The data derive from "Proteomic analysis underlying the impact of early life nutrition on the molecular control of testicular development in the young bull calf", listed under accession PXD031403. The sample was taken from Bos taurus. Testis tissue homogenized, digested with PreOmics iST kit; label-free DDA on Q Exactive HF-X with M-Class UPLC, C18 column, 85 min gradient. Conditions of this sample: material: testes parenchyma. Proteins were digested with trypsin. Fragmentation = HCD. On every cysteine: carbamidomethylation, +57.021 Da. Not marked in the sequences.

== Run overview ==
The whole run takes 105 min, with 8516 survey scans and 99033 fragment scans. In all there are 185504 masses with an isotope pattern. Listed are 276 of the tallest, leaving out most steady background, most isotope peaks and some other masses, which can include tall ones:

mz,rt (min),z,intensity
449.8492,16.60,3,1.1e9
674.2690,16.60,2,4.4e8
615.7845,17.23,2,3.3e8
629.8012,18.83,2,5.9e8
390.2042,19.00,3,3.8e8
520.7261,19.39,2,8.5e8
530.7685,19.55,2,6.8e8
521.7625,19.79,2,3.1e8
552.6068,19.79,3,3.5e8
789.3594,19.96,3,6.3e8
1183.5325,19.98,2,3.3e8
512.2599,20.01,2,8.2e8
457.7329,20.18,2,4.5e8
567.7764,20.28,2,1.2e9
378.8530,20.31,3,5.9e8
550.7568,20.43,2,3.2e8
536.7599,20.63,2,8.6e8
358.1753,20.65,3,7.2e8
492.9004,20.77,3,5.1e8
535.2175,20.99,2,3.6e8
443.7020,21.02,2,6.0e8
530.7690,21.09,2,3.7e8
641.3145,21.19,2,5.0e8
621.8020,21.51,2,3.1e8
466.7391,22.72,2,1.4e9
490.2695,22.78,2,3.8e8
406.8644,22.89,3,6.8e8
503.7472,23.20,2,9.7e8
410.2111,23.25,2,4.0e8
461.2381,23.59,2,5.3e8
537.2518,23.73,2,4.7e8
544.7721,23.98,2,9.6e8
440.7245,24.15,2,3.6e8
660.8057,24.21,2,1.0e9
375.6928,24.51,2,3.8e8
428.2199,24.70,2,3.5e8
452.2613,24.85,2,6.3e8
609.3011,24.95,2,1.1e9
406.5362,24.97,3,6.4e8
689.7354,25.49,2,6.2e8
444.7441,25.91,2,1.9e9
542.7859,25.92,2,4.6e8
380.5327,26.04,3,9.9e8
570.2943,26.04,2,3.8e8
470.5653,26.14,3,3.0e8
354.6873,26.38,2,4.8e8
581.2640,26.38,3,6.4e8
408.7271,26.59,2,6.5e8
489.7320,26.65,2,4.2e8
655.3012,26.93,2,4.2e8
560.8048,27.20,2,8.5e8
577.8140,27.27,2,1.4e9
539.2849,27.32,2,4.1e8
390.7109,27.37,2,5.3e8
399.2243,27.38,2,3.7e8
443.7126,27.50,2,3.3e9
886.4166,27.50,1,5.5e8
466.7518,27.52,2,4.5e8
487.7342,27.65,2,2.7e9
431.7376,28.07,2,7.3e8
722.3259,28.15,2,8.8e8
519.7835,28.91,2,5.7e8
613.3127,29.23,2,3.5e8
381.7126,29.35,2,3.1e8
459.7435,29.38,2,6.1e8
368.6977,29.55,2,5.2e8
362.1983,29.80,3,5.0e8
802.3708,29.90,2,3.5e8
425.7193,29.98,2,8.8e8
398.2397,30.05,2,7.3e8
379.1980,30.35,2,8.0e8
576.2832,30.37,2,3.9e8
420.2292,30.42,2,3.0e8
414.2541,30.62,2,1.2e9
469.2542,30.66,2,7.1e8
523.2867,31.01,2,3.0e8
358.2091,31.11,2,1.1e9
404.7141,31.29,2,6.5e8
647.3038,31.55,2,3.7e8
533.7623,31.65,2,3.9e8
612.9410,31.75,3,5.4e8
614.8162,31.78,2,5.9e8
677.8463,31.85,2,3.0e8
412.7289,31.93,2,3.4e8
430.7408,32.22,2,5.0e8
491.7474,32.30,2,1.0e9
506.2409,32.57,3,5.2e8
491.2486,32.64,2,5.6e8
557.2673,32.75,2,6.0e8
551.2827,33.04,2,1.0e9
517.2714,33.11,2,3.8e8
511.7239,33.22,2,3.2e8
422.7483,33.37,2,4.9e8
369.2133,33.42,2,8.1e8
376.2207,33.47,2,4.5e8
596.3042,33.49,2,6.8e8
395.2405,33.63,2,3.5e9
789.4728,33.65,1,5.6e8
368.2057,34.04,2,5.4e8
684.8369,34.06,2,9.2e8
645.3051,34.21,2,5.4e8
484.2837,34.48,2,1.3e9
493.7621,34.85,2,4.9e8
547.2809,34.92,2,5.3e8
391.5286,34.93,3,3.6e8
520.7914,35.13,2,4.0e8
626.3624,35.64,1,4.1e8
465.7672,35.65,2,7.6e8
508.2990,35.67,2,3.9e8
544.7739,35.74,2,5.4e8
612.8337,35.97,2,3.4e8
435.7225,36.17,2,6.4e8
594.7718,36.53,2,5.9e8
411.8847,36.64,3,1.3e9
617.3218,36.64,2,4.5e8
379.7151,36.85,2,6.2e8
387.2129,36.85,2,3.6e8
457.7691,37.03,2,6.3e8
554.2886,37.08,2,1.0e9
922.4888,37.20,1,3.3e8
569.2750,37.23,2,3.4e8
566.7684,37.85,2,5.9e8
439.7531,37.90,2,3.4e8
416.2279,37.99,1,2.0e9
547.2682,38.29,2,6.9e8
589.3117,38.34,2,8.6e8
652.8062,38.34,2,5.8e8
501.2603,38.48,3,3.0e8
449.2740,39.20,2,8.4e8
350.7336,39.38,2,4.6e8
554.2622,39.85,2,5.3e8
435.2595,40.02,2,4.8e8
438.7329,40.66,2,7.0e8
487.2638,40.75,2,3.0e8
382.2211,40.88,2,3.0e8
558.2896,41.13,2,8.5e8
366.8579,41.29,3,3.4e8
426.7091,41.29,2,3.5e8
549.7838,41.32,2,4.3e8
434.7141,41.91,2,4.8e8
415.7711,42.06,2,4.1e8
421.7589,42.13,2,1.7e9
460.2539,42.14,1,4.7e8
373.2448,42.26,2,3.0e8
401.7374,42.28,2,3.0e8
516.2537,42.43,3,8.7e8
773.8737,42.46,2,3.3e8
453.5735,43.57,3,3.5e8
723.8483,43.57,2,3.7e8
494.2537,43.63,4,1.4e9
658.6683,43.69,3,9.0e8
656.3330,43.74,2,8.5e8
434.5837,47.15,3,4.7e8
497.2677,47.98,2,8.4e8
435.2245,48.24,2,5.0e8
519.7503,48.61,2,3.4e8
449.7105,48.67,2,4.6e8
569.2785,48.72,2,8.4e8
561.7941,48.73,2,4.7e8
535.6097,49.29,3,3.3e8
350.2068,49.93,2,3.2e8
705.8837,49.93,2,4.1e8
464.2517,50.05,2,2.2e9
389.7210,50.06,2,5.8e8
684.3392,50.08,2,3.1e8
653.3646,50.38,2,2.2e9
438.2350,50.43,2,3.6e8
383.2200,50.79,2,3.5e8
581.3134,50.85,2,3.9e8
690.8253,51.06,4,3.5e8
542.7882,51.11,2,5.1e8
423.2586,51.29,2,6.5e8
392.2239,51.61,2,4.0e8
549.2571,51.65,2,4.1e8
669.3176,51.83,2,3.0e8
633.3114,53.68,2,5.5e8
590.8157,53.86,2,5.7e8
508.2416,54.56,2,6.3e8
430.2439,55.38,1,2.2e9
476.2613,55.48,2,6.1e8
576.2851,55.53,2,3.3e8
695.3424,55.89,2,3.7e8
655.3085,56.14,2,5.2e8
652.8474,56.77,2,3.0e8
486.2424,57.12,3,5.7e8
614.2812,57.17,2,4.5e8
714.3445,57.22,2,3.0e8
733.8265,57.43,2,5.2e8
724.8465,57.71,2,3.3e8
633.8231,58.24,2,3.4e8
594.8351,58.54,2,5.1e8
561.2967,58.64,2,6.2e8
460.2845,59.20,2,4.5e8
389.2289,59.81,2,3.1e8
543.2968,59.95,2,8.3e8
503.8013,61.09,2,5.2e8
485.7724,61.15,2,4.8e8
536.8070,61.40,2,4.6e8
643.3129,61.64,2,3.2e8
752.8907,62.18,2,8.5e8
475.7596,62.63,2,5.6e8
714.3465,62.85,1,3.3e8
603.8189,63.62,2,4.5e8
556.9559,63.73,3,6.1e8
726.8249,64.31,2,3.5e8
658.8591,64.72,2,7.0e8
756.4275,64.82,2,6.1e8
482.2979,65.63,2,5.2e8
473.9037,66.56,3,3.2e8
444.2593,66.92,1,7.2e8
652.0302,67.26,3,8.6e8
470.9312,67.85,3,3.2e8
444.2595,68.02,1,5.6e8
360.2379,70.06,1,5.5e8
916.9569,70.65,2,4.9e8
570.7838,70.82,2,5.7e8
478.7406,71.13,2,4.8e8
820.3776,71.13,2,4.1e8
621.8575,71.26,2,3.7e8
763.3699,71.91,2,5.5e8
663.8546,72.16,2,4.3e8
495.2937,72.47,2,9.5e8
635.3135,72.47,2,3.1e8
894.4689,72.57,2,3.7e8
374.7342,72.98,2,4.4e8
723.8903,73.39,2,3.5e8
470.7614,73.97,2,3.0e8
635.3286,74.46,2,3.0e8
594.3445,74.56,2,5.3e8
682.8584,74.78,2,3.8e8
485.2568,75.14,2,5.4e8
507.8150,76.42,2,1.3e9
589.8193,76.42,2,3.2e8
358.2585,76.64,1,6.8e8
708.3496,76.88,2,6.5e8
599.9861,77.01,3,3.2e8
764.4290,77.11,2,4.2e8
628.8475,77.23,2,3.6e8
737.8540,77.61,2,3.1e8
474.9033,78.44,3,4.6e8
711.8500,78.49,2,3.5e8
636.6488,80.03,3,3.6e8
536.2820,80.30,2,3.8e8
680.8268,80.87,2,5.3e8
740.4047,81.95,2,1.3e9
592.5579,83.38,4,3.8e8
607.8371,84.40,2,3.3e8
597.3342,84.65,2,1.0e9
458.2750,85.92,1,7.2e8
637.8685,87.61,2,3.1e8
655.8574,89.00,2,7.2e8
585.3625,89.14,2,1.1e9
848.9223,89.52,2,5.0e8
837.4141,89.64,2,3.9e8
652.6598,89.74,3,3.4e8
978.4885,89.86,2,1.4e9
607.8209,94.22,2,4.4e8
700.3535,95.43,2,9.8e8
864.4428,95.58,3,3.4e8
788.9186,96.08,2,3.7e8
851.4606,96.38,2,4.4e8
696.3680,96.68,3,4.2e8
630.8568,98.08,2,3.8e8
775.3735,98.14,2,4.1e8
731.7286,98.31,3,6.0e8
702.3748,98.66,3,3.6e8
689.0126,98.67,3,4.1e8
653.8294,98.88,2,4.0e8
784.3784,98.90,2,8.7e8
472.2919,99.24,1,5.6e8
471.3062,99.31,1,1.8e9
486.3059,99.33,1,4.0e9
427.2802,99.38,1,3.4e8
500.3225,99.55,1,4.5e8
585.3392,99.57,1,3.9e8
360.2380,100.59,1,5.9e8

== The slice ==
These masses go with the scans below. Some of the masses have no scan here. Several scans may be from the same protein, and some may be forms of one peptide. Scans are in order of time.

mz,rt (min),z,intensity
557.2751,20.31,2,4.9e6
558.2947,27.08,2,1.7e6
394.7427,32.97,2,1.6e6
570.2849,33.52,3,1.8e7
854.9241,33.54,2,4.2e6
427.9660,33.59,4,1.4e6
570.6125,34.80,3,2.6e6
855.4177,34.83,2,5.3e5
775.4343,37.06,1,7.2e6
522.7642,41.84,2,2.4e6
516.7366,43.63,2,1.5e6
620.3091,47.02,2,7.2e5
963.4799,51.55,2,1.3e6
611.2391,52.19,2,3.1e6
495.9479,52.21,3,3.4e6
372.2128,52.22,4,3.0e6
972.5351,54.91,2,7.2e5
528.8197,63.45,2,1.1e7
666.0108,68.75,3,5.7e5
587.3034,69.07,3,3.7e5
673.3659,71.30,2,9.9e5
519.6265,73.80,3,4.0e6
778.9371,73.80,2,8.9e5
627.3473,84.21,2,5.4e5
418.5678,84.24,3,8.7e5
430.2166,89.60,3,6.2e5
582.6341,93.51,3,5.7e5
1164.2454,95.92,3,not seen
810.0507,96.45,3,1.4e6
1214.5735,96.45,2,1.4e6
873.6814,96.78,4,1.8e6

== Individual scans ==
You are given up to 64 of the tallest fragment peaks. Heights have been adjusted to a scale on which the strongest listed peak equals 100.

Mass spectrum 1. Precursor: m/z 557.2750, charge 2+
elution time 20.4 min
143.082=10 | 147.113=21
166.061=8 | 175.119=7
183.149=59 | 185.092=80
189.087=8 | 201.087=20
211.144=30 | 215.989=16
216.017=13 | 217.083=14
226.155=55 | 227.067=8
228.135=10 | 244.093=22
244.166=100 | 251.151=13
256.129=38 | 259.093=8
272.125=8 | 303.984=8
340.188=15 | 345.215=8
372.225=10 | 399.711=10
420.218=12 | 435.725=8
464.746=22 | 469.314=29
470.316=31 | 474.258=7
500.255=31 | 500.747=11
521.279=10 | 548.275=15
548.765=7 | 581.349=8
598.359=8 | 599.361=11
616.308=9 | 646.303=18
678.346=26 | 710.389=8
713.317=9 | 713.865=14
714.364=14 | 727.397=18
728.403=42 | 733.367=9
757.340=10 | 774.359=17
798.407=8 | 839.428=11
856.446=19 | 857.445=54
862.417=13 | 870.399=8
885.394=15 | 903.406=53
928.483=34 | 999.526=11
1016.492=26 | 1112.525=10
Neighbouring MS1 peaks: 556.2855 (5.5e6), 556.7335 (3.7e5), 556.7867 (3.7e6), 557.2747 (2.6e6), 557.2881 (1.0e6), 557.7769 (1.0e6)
Proposed sequence: PLEQGDETPK - 0.99
Explained peaks:
y2: 244.166
a2: 183.149
y2-H2O: 226.155
y8: 903.406
b2: 211.144
y9: 1016.492
y1: 147.113
y6: 646.303
y7: 774.359
b3: 340.188
precursor-H2O++: 548.275
y8-H2O: 885.394
y7-NH3: 757.340
y3: 345.215
b8: 870.399
y4: 474.258
precursor-NH3++: 548.765

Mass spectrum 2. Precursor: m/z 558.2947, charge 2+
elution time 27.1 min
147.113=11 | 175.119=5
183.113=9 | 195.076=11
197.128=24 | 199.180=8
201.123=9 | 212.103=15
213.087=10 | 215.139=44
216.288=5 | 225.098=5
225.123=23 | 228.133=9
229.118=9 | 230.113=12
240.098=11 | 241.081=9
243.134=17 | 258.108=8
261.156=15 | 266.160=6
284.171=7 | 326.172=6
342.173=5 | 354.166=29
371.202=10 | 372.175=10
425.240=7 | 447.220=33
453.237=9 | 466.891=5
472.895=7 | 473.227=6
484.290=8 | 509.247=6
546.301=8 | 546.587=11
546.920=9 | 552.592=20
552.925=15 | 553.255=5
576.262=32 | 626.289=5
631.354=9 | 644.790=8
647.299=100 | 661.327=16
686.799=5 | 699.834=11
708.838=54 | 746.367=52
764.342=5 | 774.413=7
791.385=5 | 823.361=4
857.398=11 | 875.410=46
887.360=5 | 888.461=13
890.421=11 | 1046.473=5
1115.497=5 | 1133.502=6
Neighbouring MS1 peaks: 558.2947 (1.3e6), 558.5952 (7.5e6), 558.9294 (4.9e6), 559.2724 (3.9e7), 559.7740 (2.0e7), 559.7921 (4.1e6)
Proposed sequence: LNNLDSQGVR - 0.90
Explained peaks:
y6: 661.327
y8: 888.461
b2: 228.133
y5: 546.301
y7: 774.413
b5-NH3: 553.255
y1: 175.119
b3: 342.173
Likely also present: ELEVAEGEGGK [z=2] - y1 147.113, b2 243.134, y3 261.156, b3 372.175, y5 447.220, y6 576.262, y7 647.299, y8 746.367, y9 875.410

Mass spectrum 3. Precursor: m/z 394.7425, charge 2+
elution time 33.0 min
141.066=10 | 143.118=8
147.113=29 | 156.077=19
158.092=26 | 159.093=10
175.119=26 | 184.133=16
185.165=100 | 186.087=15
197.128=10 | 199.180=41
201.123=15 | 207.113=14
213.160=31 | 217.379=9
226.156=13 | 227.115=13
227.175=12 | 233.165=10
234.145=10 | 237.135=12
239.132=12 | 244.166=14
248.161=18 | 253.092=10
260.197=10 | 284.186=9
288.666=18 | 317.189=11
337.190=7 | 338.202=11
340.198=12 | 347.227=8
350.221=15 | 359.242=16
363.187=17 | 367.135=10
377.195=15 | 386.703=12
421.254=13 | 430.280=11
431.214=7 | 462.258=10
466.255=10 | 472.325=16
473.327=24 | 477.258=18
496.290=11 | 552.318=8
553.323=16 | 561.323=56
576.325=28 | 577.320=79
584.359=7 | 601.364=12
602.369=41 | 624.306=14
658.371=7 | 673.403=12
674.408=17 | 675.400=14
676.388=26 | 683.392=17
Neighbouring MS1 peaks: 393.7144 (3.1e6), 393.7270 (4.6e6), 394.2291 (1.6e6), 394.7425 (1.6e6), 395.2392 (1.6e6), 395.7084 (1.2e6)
Proposed sequence: IVVHLAH - 0.99
Explained peaks:
a2: 185.165
b2: 213.160
y5: 576.325
y1: 156.077
y5++: 288.666
y4: 477.258
int(VHL): 350.221
y6: 675.400
int(VHLA): 421.254
y2: 227.115
y4++: 239.132
y3: 340.198
y6++: 338.202

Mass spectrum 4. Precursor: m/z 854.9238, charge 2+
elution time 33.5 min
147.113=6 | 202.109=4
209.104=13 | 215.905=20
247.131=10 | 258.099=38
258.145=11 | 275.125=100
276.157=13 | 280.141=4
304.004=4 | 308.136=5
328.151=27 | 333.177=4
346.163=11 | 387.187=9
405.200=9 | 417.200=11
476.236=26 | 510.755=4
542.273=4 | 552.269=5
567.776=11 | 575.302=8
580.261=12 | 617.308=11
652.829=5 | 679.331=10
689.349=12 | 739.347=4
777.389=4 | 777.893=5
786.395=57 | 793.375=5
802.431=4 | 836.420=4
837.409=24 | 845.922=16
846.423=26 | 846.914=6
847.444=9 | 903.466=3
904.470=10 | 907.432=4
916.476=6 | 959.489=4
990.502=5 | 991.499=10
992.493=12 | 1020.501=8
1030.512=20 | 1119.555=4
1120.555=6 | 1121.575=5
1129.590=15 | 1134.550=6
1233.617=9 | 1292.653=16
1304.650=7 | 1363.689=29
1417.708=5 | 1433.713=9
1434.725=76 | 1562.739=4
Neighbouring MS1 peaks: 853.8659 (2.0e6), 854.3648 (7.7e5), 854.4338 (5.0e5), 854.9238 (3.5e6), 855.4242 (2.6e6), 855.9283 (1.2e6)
Proposed sequence: HHAAYVNNLNVAEEK - 0.99
Explained peaks:
b2: 275.125
y13: 1434.725
y14++: 786.395
y12: 1363.689
b3-H2O: 328.151
y4: 476.236
precursor-H2O++ 13C: 846.423
y9: 1030.512
y11: 1292.653
precursor-H2O++: 845.922
y10: 1129.590
int(HA): 209.104
y2: 276.157
y6: 689.349
b5: 580.261
b4: 417.200
y2-H2O: 258.145
b3: 346.163
b10++: 567.776
b11++: 617.308
b6: 679.331
a2: 247.131
b11: 1233.617
y3-H2O: 387.187
y3: 405.200
y5: 575.302
b9: 1020.501
b12: 1304.650
y1: 147.113
b10: 1134.550
y8: 916.476
y14-H2O++ 13C: 777.893
b12++: 652.829
a5: 552.269
y13-NH3: 1417.708
b7: 793.375
y7: 802.431
y14-H2O++: 777.389
int(HAA): 280.141
b9++: 510.755
b14: 1562.739

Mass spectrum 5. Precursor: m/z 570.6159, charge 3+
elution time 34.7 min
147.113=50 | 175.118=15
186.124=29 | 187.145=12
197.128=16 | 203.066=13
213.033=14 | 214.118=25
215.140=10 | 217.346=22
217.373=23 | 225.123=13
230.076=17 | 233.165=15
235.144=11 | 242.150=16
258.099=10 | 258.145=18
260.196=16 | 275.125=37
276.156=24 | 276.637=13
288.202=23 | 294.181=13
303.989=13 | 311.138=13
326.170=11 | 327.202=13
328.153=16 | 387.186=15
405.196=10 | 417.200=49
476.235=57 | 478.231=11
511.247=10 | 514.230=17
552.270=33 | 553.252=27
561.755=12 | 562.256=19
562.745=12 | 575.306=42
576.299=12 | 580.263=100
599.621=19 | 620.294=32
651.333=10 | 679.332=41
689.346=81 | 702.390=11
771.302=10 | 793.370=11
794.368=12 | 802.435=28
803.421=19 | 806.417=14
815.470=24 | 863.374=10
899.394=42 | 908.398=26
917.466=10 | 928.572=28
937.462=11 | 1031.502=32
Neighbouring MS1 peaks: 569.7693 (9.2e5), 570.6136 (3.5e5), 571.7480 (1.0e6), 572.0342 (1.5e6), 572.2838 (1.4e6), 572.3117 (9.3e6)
Compared with scan 4, the neutral mass is about 0.99 Da heavier. Shared peaks include scan 4's b7, y1, y2, y3, y4, y5, y6 and y7. Shifted by that mass, divided by the ion's charge: that scan's b9++ to 511.247, y8 to 917.466, y9 to 1031.502.
Proposed sequence: HHAAYVNN[+0.9840]LNVAEEK - 0.90; alternatively HHAAYVN[+0.9840]NLNVAEEK - 0.05
The fragments leave the site open.
Explained peaks under the best match:
b5: 580.263
y6: 689.346
y4: 476.235
y1: 147.113
b4: 417.200
y5: 575.306
b6: 679.332
b2: 275.125
a5: 552.270
y9: 1031.502
int(VN-CO): 186.124
y7: 802.435
b8: 908.398
int(VN): 214.118
y2: 276.156
b5-H2O: 562.256
y2-H2O: 258.145
int(NN[+0.9840]): 230.076
b3-H2O: 328.153
y3-H2O: 387.186
int(LNV): 327.202
b7: 793.370
y3: 405.196
b9++: 511.247
a6: 651.333
y8: 917.466

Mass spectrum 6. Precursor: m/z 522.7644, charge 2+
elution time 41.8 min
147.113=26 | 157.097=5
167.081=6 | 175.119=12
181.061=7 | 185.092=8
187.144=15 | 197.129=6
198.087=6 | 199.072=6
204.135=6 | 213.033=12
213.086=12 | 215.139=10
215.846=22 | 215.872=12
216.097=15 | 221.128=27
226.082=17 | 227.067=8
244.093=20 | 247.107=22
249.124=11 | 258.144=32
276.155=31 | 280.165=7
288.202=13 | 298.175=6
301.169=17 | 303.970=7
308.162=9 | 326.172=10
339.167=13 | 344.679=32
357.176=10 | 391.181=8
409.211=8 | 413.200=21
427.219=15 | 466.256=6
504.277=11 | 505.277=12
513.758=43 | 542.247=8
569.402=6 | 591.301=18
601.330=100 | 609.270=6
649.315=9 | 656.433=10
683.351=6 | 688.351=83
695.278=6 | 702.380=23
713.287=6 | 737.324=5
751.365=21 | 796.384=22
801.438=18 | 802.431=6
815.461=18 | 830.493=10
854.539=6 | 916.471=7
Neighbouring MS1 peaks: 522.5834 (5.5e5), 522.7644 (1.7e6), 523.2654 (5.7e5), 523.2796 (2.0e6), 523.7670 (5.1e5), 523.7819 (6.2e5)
Proposed sequence: QDLPSLDEK - 0.99
Explained peaks:
y6: 688.351
precursor-H2O++: 513.758
y6++: 344.679
y2-H2O: 258.144
y2: 276.155
y1: 147.113
int(DLPS): 413.200
b7-H2O: 751.365
b2: 244.093
y5: 591.301
y7: 801.438
b2-H2O: 226.082
a2: 216.097
b3-H2O: 339.167
b3: 357.176
int(DLP): 326.172
int(PS): 185.092
y3: 391.181
int(PSLDE): 542.247
b2-NH3: 227.067
int(LPS-H2O): 280.165
y8: 916.471
int(PS-H2O): 167.081
int(LPS): 298.175
int(PS-CO): 157.097

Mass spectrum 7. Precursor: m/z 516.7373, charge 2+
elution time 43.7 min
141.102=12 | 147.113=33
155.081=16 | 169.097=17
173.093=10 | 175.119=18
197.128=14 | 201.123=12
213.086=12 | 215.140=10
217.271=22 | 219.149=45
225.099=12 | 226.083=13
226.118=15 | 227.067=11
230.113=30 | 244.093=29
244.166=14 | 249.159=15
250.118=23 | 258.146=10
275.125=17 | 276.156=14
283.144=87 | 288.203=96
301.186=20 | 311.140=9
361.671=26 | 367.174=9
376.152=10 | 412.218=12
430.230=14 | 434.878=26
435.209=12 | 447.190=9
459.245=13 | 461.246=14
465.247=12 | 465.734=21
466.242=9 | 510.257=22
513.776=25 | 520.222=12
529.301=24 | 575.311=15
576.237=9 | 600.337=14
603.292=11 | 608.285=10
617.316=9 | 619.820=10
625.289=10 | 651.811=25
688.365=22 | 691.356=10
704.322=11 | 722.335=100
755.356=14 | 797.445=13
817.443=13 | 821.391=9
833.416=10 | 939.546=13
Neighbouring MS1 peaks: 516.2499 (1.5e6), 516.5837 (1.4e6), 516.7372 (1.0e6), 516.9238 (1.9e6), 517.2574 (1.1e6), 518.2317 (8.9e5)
Proposed sequence: YFPDYAEK - 0.99
Explained peaks:
y6: 722.335
a2: 283.144
y1: 147.113
y6++: 361.671
y4: 510.257
y2: 276.156
y7++: 435.209
y6-H2O: 704.322
y5: 625.289
int(PDY): 376.152
y2-H2O: 258.146
b2: 311.140
int(PDYA): 447.190

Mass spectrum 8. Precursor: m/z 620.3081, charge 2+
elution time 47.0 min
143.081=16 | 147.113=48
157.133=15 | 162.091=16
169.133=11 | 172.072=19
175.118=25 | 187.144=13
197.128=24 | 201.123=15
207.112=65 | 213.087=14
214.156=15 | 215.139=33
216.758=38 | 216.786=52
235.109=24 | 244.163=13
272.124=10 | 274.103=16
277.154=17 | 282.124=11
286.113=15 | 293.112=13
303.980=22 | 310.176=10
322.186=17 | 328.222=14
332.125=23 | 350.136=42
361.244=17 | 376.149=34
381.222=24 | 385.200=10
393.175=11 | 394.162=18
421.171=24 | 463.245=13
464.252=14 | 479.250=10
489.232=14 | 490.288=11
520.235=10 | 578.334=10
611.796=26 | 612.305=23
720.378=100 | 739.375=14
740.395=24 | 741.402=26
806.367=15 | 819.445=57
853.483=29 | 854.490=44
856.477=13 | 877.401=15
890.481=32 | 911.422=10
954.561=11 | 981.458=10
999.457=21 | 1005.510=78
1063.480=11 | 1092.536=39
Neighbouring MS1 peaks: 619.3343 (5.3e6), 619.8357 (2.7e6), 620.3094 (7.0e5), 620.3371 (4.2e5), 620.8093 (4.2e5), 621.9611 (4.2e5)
Proposed sequence: FSDAVTEETLK - 0.99
Explained peaks:
y6: 720.378
y9: 1005.510
a2: 207.112
y7: 819.445
y1: 147.113
b3: 350.136
y10: 1092.536
int(TL): 215.139
y8: 890.481
precursor-NH3++: 611.796
int(TL-H2O): 197.128
b2: 235.109
b4: 421.171
b3-H2O: 332.125
y3: 361.244
int(SDA): 274.103
int(VT): 201.123
int(TL-CO): 187.144
a4: 393.175
y4: 490.288
b5: 520.235

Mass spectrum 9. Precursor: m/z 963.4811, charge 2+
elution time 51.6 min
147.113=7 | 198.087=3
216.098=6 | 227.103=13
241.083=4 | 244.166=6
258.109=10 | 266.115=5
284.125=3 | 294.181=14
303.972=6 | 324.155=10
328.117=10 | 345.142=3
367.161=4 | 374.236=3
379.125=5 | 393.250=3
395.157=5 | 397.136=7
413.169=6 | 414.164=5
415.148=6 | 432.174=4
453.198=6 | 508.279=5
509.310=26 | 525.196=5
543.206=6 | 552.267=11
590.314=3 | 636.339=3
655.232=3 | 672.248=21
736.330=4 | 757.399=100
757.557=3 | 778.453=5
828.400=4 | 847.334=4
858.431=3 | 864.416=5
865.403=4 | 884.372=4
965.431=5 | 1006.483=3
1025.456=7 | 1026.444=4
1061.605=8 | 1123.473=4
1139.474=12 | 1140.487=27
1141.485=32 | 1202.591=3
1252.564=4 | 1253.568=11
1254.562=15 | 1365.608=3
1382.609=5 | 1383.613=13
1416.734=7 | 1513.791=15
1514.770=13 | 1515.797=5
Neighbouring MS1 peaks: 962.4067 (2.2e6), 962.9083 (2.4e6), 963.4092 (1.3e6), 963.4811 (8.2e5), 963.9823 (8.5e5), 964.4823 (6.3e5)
Proposed sequence: EGPEPPEEVPSPATPPAPK - 0.90
Explained peaks:
y15++: 757.399
y5: 509.310
y15: 1513.791
int(PPEEV): 552.267
int(PEP): 324.155
y11: 1061.605
y14: 1416.734
y1: 147.113
y2: 244.166
int(EPPE): 453.198
b4: 413.169
y8: 778.453
b4-H2O: 395.157
b3-H2O: 266.115
b3: 284.125

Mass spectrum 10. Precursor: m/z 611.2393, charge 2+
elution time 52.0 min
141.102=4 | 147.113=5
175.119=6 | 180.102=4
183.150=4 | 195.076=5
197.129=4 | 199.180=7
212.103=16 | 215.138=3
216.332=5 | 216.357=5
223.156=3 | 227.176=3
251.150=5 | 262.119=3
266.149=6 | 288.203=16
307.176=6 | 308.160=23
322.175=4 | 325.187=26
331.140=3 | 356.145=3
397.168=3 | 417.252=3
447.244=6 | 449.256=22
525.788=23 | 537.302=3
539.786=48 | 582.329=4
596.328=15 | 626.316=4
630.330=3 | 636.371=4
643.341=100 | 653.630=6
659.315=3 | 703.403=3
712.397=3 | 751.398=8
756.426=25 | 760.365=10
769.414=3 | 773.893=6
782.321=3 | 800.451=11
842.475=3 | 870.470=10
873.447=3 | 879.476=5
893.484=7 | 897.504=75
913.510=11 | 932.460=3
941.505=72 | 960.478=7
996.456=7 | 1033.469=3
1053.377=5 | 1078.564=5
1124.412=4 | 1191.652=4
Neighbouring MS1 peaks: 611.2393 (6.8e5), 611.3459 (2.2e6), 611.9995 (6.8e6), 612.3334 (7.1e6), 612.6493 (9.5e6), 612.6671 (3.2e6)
Proposed sequence: unknown
Part of the spectrum fits: ILRAEESAAHLPEEIR [z=3] - y1 175.119, b2 227.176, y2 288.203, y5 643.341, b6 712.397, y6 756.426, b8 870.470, y7 893.484, b9 941.505, b10 1078.564, b11 1191.652

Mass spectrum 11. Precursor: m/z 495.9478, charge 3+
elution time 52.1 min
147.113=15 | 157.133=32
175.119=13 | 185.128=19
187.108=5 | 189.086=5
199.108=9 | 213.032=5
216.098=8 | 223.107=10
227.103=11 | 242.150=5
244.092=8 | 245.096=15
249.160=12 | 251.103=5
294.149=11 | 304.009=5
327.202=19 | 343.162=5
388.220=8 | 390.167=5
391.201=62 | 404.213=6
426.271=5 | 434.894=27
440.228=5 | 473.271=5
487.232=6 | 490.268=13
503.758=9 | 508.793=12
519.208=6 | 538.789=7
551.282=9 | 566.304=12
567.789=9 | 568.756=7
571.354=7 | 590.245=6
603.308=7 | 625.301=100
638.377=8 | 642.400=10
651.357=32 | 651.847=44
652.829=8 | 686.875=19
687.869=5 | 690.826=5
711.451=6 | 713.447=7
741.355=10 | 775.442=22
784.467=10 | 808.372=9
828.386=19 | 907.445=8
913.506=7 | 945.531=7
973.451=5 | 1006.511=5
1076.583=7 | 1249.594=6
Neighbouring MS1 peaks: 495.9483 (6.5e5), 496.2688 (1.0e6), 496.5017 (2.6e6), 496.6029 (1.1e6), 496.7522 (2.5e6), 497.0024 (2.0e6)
Proposed sequence: LAGLDAGLHQVHVR - 0.99
Explained peaks:
y12++: 651.357
a2: 157.133
y6: 775.442
b2: 185.128
y13++: 686.875
precursor-NH3+++: 490.268
y1: 175.119
y10++: 566.304
y9++: 508.793
y5: 638.377
int(DAG): 244.092
y6++: 388.220
y8: 945.531
b3: 242.150
y8++: 473.271
Likely also present: LYEQHHVVQDMLVPM[+15.9949]K [z=4] - y1 147.113, y2 294.149, y3 391.201, b6 808.372, b7 907.445, b8 1006.511, b10 1249.594

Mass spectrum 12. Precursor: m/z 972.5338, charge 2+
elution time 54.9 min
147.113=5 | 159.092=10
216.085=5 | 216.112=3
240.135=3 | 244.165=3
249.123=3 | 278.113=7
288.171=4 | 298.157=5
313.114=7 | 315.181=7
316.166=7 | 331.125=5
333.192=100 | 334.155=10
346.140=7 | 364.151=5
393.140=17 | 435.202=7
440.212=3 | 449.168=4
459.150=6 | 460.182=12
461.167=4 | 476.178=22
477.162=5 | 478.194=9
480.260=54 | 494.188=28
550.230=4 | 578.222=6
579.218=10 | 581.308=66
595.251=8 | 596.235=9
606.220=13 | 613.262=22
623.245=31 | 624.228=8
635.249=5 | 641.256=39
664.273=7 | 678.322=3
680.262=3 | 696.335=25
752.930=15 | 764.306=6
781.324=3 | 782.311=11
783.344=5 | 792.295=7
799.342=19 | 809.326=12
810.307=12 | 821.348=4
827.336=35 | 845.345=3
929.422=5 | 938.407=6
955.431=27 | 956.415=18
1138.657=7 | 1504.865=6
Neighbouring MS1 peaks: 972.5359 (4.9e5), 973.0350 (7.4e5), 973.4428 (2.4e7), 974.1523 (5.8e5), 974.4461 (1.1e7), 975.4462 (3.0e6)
Proposed sequence: AEPAAPPATPPAPAPPPAVPK - 0.60
Explained peaks:
y16++: 752.930
y12: 1138.657
y16: 1504.865
y1: 147.113
y2: 244.165
b5: 440.212

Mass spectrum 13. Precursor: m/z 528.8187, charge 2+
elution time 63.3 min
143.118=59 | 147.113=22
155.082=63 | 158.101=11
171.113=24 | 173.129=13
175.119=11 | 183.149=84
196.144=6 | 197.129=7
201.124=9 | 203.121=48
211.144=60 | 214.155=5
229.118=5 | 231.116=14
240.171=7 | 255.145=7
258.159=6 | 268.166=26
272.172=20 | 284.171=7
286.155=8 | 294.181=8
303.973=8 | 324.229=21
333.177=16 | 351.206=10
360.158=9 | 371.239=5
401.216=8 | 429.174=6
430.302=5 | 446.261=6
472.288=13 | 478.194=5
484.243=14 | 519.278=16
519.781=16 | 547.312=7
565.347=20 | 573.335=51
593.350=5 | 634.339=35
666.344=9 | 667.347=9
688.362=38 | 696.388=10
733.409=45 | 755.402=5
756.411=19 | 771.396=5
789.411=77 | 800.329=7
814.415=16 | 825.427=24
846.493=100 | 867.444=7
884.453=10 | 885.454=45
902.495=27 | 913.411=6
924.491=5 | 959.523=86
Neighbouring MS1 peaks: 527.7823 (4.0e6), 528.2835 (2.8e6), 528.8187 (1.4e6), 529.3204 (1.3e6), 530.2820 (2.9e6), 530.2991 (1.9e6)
Proposed sequence: none found

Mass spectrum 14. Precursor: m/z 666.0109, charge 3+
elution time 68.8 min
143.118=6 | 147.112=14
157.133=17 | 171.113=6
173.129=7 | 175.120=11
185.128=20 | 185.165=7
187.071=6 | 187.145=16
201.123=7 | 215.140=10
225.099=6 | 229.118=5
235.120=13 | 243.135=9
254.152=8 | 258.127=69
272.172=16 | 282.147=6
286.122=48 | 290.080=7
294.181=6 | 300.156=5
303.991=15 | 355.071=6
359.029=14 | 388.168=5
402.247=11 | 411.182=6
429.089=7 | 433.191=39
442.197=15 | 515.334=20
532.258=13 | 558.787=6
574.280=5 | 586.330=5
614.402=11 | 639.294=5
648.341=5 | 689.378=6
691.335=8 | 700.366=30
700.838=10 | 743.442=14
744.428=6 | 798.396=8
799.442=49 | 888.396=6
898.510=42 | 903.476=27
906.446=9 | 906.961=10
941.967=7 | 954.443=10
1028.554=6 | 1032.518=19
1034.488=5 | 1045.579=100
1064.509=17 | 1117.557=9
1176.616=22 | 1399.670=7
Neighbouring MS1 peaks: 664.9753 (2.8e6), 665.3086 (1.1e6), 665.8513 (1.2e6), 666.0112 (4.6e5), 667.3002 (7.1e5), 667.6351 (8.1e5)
Proposed sequence: LAADLLPHTPSMTSSEVAR - 0.90
Explained peaks:
b2: 185.128
y10: 1064.509
a2: 157.133
y1: 175.120
y17++: 906.446
y13-H2O++: 691.335
y13: 1399.670
y18++: 941.967
y6: 648.341
y11-H2O++: 574.280

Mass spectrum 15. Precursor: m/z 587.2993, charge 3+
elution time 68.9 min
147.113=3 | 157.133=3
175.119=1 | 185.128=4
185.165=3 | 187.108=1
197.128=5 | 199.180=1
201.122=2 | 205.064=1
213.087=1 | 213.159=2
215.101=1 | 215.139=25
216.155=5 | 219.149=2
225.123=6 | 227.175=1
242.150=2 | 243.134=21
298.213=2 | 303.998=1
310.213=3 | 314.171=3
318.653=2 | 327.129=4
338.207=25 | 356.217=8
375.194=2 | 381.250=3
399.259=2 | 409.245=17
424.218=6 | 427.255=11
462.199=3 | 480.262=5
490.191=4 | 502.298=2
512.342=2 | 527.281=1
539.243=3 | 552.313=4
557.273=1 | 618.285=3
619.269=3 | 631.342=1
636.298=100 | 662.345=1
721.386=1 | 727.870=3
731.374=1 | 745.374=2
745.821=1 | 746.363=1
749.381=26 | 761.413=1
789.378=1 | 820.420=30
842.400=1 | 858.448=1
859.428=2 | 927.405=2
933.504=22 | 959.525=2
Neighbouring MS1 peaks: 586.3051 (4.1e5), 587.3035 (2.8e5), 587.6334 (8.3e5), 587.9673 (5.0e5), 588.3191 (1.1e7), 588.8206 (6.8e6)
Proposed sequence: no peptide assigned

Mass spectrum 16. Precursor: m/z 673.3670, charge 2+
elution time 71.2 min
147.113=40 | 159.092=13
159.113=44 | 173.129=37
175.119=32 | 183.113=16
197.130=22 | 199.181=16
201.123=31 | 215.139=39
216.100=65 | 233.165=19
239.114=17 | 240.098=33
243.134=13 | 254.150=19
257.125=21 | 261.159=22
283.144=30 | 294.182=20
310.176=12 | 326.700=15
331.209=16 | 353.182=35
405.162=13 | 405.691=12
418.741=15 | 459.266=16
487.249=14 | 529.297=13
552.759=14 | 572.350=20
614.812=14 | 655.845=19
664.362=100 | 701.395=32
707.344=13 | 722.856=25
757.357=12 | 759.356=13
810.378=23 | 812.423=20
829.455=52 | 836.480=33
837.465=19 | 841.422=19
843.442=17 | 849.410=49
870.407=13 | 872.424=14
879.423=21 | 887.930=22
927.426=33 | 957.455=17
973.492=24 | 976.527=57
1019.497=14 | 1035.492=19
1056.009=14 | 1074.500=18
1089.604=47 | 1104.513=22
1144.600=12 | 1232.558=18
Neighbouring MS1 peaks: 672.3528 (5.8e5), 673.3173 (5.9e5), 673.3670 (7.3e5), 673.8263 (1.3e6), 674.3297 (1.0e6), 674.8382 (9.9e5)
Proposed sequence: QQLFQELQGVR - 0.99
Explained peaks:
precursor-H2O++: 664.362
y8: 976.527
y7: 829.455
y9: 1089.604
b3-NH3: 353.182
b2-NH3: 240.098
y6: 701.395
y1: 175.119
b2: 257.125
y7-NH3: 812.423
y5: 572.350
b2-H2O: 239.114
y3: 331.209
y4: 459.266
b6-NH3: 757.357
Likely also present: ISAFGYLECSAK [z=2] - y1 147.113, b2 201.123, y6 707.344, y7 870.407, y8 927.426, y9 1074.500, y11 1232.558

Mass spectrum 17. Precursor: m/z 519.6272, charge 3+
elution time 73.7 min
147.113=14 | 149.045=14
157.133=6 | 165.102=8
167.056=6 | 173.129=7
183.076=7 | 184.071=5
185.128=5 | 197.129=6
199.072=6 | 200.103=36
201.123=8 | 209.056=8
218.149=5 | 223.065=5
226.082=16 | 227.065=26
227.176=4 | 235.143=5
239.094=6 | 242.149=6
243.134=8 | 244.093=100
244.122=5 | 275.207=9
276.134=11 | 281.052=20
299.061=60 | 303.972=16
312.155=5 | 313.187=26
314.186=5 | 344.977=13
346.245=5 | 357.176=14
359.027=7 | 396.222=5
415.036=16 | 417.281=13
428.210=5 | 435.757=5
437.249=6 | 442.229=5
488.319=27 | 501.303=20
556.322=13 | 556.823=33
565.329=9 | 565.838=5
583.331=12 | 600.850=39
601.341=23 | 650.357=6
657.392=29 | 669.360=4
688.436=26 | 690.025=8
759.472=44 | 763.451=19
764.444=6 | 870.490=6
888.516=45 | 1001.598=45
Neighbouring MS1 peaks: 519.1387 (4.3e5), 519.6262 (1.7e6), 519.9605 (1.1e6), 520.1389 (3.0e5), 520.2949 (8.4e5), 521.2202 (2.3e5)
Proposed sequence: DQIAQLEASLAAAKK - 0.99
Explained peaks:
b2: 244.093
y10: 1001.598
y9: 888.516
y8: 759.472
y12++: 600.850
int(AQ): 200.103
y11-NH3++: 556.823
y13++: 657.392
y5: 488.319
y7: 688.436
int(QIA): 313.187
b2-NH3: 227.065
y10++: 501.303
b2-H2O: 226.082
b3: 357.176
y1: 147.113
y11-H2O++: 556.322
y4: 417.281
y11++: 565.329
y2: 275.207
int(LE): 243.134
int(SL): 201.123
int(SL-CO): 173.129
int(IA-CO): 157.133
int(QI): 242.149
y3: 346.245
int(IA): 185.128
int(AQLE): 442.229
b4: 428.210
y9-H2O++: 435.757
b6: 669.360

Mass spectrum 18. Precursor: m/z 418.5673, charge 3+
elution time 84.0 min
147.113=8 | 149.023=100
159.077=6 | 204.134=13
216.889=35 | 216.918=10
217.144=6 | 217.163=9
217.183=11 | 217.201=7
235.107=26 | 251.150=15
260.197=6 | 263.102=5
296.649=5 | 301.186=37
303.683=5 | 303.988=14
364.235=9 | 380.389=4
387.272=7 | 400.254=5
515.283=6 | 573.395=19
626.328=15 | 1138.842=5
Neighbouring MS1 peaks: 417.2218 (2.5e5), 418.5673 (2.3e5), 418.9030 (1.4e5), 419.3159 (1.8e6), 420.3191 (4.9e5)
Proposed sequence: LHLFDIDVPGK - 0.99
Explained peaks:
y3: 301.186
b2: 251.150
b5: 626.328
y2: 204.134
b3: 364.235
y1: 147.113
y5: 515.283
y4: 400.254

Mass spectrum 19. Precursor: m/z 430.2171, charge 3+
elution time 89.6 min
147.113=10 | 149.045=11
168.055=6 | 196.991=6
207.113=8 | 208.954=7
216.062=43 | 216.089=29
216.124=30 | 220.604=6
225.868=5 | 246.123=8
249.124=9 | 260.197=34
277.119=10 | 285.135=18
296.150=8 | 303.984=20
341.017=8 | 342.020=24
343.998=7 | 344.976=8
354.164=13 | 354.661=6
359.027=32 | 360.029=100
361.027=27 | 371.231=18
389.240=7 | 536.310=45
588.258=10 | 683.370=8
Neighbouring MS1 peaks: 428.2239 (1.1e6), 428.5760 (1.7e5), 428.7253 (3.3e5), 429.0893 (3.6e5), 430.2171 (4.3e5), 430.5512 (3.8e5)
Proposed sequence: FHSFSFFELK - 0.99
Explained peaks:
y4: 536.310
y2: 260.197
b2: 285.135
y3-H2O: 371.231
b5-H2O: 588.258
y1: 147.113
y5: 683.370
y3: 389.240

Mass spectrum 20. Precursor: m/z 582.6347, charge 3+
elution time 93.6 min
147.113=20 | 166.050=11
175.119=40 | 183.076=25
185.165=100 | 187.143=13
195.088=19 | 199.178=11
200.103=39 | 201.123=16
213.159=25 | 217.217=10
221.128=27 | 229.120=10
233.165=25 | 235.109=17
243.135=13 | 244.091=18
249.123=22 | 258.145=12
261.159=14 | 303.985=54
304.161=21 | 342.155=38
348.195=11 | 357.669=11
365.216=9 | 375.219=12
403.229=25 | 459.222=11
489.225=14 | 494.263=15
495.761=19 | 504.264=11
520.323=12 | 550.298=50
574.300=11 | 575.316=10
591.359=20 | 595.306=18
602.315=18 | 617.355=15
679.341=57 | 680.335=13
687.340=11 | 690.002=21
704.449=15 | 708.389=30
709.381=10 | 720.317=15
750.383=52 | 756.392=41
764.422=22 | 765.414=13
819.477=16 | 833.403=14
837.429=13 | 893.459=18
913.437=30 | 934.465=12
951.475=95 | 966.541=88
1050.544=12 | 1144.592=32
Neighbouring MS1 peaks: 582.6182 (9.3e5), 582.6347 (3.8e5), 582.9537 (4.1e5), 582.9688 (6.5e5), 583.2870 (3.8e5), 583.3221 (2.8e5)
Proposed sequence: LFGHFPGPEFLEVEK - 0.99
Explained peaks:
b7: 756.392
y10: 1144.592
a2: 233.165
y6: 764.422
y1: 147.113
y8++: 495.761
b5: 602.315
y7: 893.459
y5: 617.355
b2: 261.159
y2-H2O: 258.145
y3: 375.219
y4: 504.264

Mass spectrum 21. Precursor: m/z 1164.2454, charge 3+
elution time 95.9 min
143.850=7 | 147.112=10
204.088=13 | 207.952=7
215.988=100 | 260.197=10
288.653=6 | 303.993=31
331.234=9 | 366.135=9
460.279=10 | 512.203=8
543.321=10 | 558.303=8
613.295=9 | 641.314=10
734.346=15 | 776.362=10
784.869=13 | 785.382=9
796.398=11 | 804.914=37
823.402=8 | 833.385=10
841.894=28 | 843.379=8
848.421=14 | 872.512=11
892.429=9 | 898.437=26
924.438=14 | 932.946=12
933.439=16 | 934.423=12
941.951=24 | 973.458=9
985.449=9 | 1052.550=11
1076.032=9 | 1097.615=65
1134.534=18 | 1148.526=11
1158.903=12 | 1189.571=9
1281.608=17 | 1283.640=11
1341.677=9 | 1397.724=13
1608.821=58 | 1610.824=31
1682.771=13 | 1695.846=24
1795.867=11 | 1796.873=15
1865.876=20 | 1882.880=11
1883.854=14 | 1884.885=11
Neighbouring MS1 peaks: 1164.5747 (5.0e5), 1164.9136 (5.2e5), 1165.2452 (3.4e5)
Proposed sequence: FNGGGHINHSIFWTNLSPNGGGEPQGELLEAIK - 0.99
Explained peaks:
y10: 1097.615
y16: 1608.821
y16++: 804.914
b15++: 841.894
b16++: 898.437
y17: 1695.846
b17++: 941.951
b17-NH3: 1865.876
b11: 1134.534
b12: 1281.608
b17-NH3++: 933.439
b13++: 734.346
b16 13C: 1796.873
y17++: 848.421
y14: 1397.724
b14++: 784.869
b15: 1682.771
b9: 934.423
b17-H2O++: 932.946
y8: 872.512
b16: 1795.867
y16-NH3++: 796.398
b17: 1882.880
y1: 147.112
b12++: 641.314
y4: 460.279
b14-NH3++: 776.362
b15-NH3++: 833.385
y2: 260.197
y3: 331.234

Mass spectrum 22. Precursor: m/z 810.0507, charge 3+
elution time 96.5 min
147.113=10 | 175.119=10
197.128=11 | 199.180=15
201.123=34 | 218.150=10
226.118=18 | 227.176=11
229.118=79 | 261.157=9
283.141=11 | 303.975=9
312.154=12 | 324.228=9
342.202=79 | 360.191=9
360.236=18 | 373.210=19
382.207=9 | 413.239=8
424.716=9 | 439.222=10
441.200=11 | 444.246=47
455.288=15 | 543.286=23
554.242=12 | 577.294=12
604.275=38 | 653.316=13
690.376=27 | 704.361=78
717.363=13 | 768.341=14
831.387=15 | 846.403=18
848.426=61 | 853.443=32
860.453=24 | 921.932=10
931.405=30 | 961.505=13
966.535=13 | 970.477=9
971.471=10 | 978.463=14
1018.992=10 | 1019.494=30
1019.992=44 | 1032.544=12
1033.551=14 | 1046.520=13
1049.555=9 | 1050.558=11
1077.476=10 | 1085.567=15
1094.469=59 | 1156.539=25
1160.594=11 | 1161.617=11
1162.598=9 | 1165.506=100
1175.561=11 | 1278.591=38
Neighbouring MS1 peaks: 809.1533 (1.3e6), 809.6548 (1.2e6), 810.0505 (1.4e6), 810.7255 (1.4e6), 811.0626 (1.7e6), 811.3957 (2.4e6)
Proposed sequence: SGPFELEAFYSDPQGVPYPEAK - 0.90
Explained peaks:
y6: 704.361
y4: 444.246
y2-NH3: 201.123
y8: 860.453
y10++: 543.286
y10: 1085.567
b8: 831.387
b9: 978.463
int(PQG): 283.141
y2: 218.150
y1: 147.113
int(PQGV): 382.207
int(VPY): 360.191
Likely also present: DLLIAYYDVDYEK [z=2] - b2 229.118, b3 342.202, y3 439.222, b4 455.288, y4 554.242, y5 653.316, y6 768.341, y7 931.405, y8 1094.469, y9 1165.506, y10 1278.591

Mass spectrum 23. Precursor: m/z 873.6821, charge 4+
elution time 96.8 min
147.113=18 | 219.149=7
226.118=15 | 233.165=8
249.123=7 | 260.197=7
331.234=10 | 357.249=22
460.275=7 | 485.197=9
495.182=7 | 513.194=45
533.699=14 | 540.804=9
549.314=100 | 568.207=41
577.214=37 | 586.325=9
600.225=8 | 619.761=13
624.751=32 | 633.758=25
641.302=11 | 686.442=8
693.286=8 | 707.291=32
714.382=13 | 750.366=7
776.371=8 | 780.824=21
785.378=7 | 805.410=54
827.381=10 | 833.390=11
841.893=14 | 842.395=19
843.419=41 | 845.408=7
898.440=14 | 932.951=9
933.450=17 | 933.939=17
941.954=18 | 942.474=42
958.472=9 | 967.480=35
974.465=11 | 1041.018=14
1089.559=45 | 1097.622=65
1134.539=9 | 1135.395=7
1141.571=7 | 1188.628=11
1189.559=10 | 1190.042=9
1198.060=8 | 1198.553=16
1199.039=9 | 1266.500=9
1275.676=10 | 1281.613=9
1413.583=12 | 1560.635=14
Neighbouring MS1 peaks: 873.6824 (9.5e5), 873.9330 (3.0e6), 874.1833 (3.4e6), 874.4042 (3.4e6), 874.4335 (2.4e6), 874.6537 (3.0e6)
Relative to scan 21, the neutral mass is about 0.98 Da heavier. The peaks in common include that scan's b15++, b16++, b17++, y1, y2, y3, y4 and y10. Moved by the same mass, divided by the ion's charge: scan 21's y16++ to 805.410.
Proposed sequence: FNGGGHINHSIFWTNLSPN[+0.9840]GGGEPQGELLEAIK - 0.80
Explained peaks:
y10++: 549.314
y10: 1097.622
y16++: 805.410
int(PN[+0.9840]GGGE): 513.194
b15++ 13C: 842.395
y1: 147.113
b17++: 941.954
b17-NH3++: 933.450
b23++ 13C: 1198.553
b15++: 841.893
b16++: 898.440
b12++: 641.302
b15-NH3++: 833.390
y3: 331.234
b11: 1134.539
b17-H2O++: 932.951
b12: 1281.613
y10-NH3++: 540.804
y6: 686.442
b23++: 1198.060
y4: 460.275
y2: 260.197

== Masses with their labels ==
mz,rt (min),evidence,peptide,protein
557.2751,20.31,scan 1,PLEQGDETPK,PRRC2A
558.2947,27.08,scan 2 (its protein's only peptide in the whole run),LNNLDSQGVR,TRAFD1 (rests on one peptide)
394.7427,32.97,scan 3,IVVHLAH,ACAT1
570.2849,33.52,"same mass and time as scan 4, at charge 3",HHAAYVNNLNVAEEK,SOD2
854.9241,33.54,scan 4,HHAAYVNNLNVAEEK,SOD2
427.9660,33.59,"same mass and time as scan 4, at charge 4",HHAAYVNNLNVAEEK,SOD2
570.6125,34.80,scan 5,HHAAYVNN[+0.9840]LNVAEEK (site uncertain),SOD2
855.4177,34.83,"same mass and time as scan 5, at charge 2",HHAAYVNN[+0.9840]LNVAEEK (site uncertain),SOD2
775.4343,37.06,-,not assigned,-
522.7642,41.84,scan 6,QDLPSLDEK,HSPH1
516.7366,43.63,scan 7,YFPDYAEK,NIT2
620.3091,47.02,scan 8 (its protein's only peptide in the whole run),FSDAVTEETLK,OGFOD1 (rests on one peptide)
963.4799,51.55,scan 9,EGPEPPEEVPSPATPPAPK,PRRC2A
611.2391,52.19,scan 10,not assigned,-
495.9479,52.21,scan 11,LAGLDAGLHQVHVR,CLEC11A
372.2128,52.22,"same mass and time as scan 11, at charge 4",LAGLDAGLHQVHVR,CLEC11A
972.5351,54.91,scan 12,AEPAAPPATPPAPAPPPAVPK (uncertain),"PRRC2A, if the peptide is right"
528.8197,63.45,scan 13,not assigned,-
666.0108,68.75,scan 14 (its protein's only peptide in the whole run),LAADLLPHTPSMTSSEVAR,TBRG4 (rests on one peptide)
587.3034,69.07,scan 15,not assigned,-
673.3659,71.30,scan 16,QQLFQELQGVR,RIC8A
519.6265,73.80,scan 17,DQIAQLEASLAAAKK,LMNB1
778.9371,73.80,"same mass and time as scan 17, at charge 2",DQIAQLEASLAAAKK,LMNB1
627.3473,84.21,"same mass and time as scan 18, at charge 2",LHLFDIDVPGK,NIT2
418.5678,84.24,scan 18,LHLFDIDVPGK,NIT2
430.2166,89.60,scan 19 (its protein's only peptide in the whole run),FHSFSFFELK,IRAK4 (rests on one peptide)
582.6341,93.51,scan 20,LFGHFPGPEFLEVEK,ARHGAP12
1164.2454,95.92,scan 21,FNGGGHINHSIFWTNLSPNGGGEPQGELLEAIK,SOD2
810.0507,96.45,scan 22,SGPFELEAFYSDPQGVPYPEAK,HSPH1
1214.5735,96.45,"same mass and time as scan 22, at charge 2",SGPFELEAFYSDPQGVPYPEAK,HSPH1
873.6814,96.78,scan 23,FNGGGHINHSIFWTNLSPN[+0.9840]GGGEPQGELLEAIK (uncertain),"SOD2, if the peptide is right"

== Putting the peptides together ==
- Scans 1 and 9: 2 peptides of Proline rich coiled-coil 2A (PRRC2A, E1BAF6). These scans cover residues 597-615 and 971-980 of its 2166 residues. Scan 12 may belong here too.
- Scans 4, 5 and 21: 2 peptides of Superoxide dismutase [Mn], mitochondrial (SOD2, P41976). These scans cover residues 54-68 and 90-122 of its 222 residues. Scan 23 may belong here too.
- Scans 6 and 22: 2 peptides of Heat shock protein 105 kDa (HSPH1, Q0IIM3). These scans cover residues 186-194 and 437-458 of its 859 residues.
- Scans 7 and 18: 2 peptides of Omega-amidase NIT2 (NIT2, Q2T9R6). These scans cover residues 53-60 and 113-123 of its 276 residues.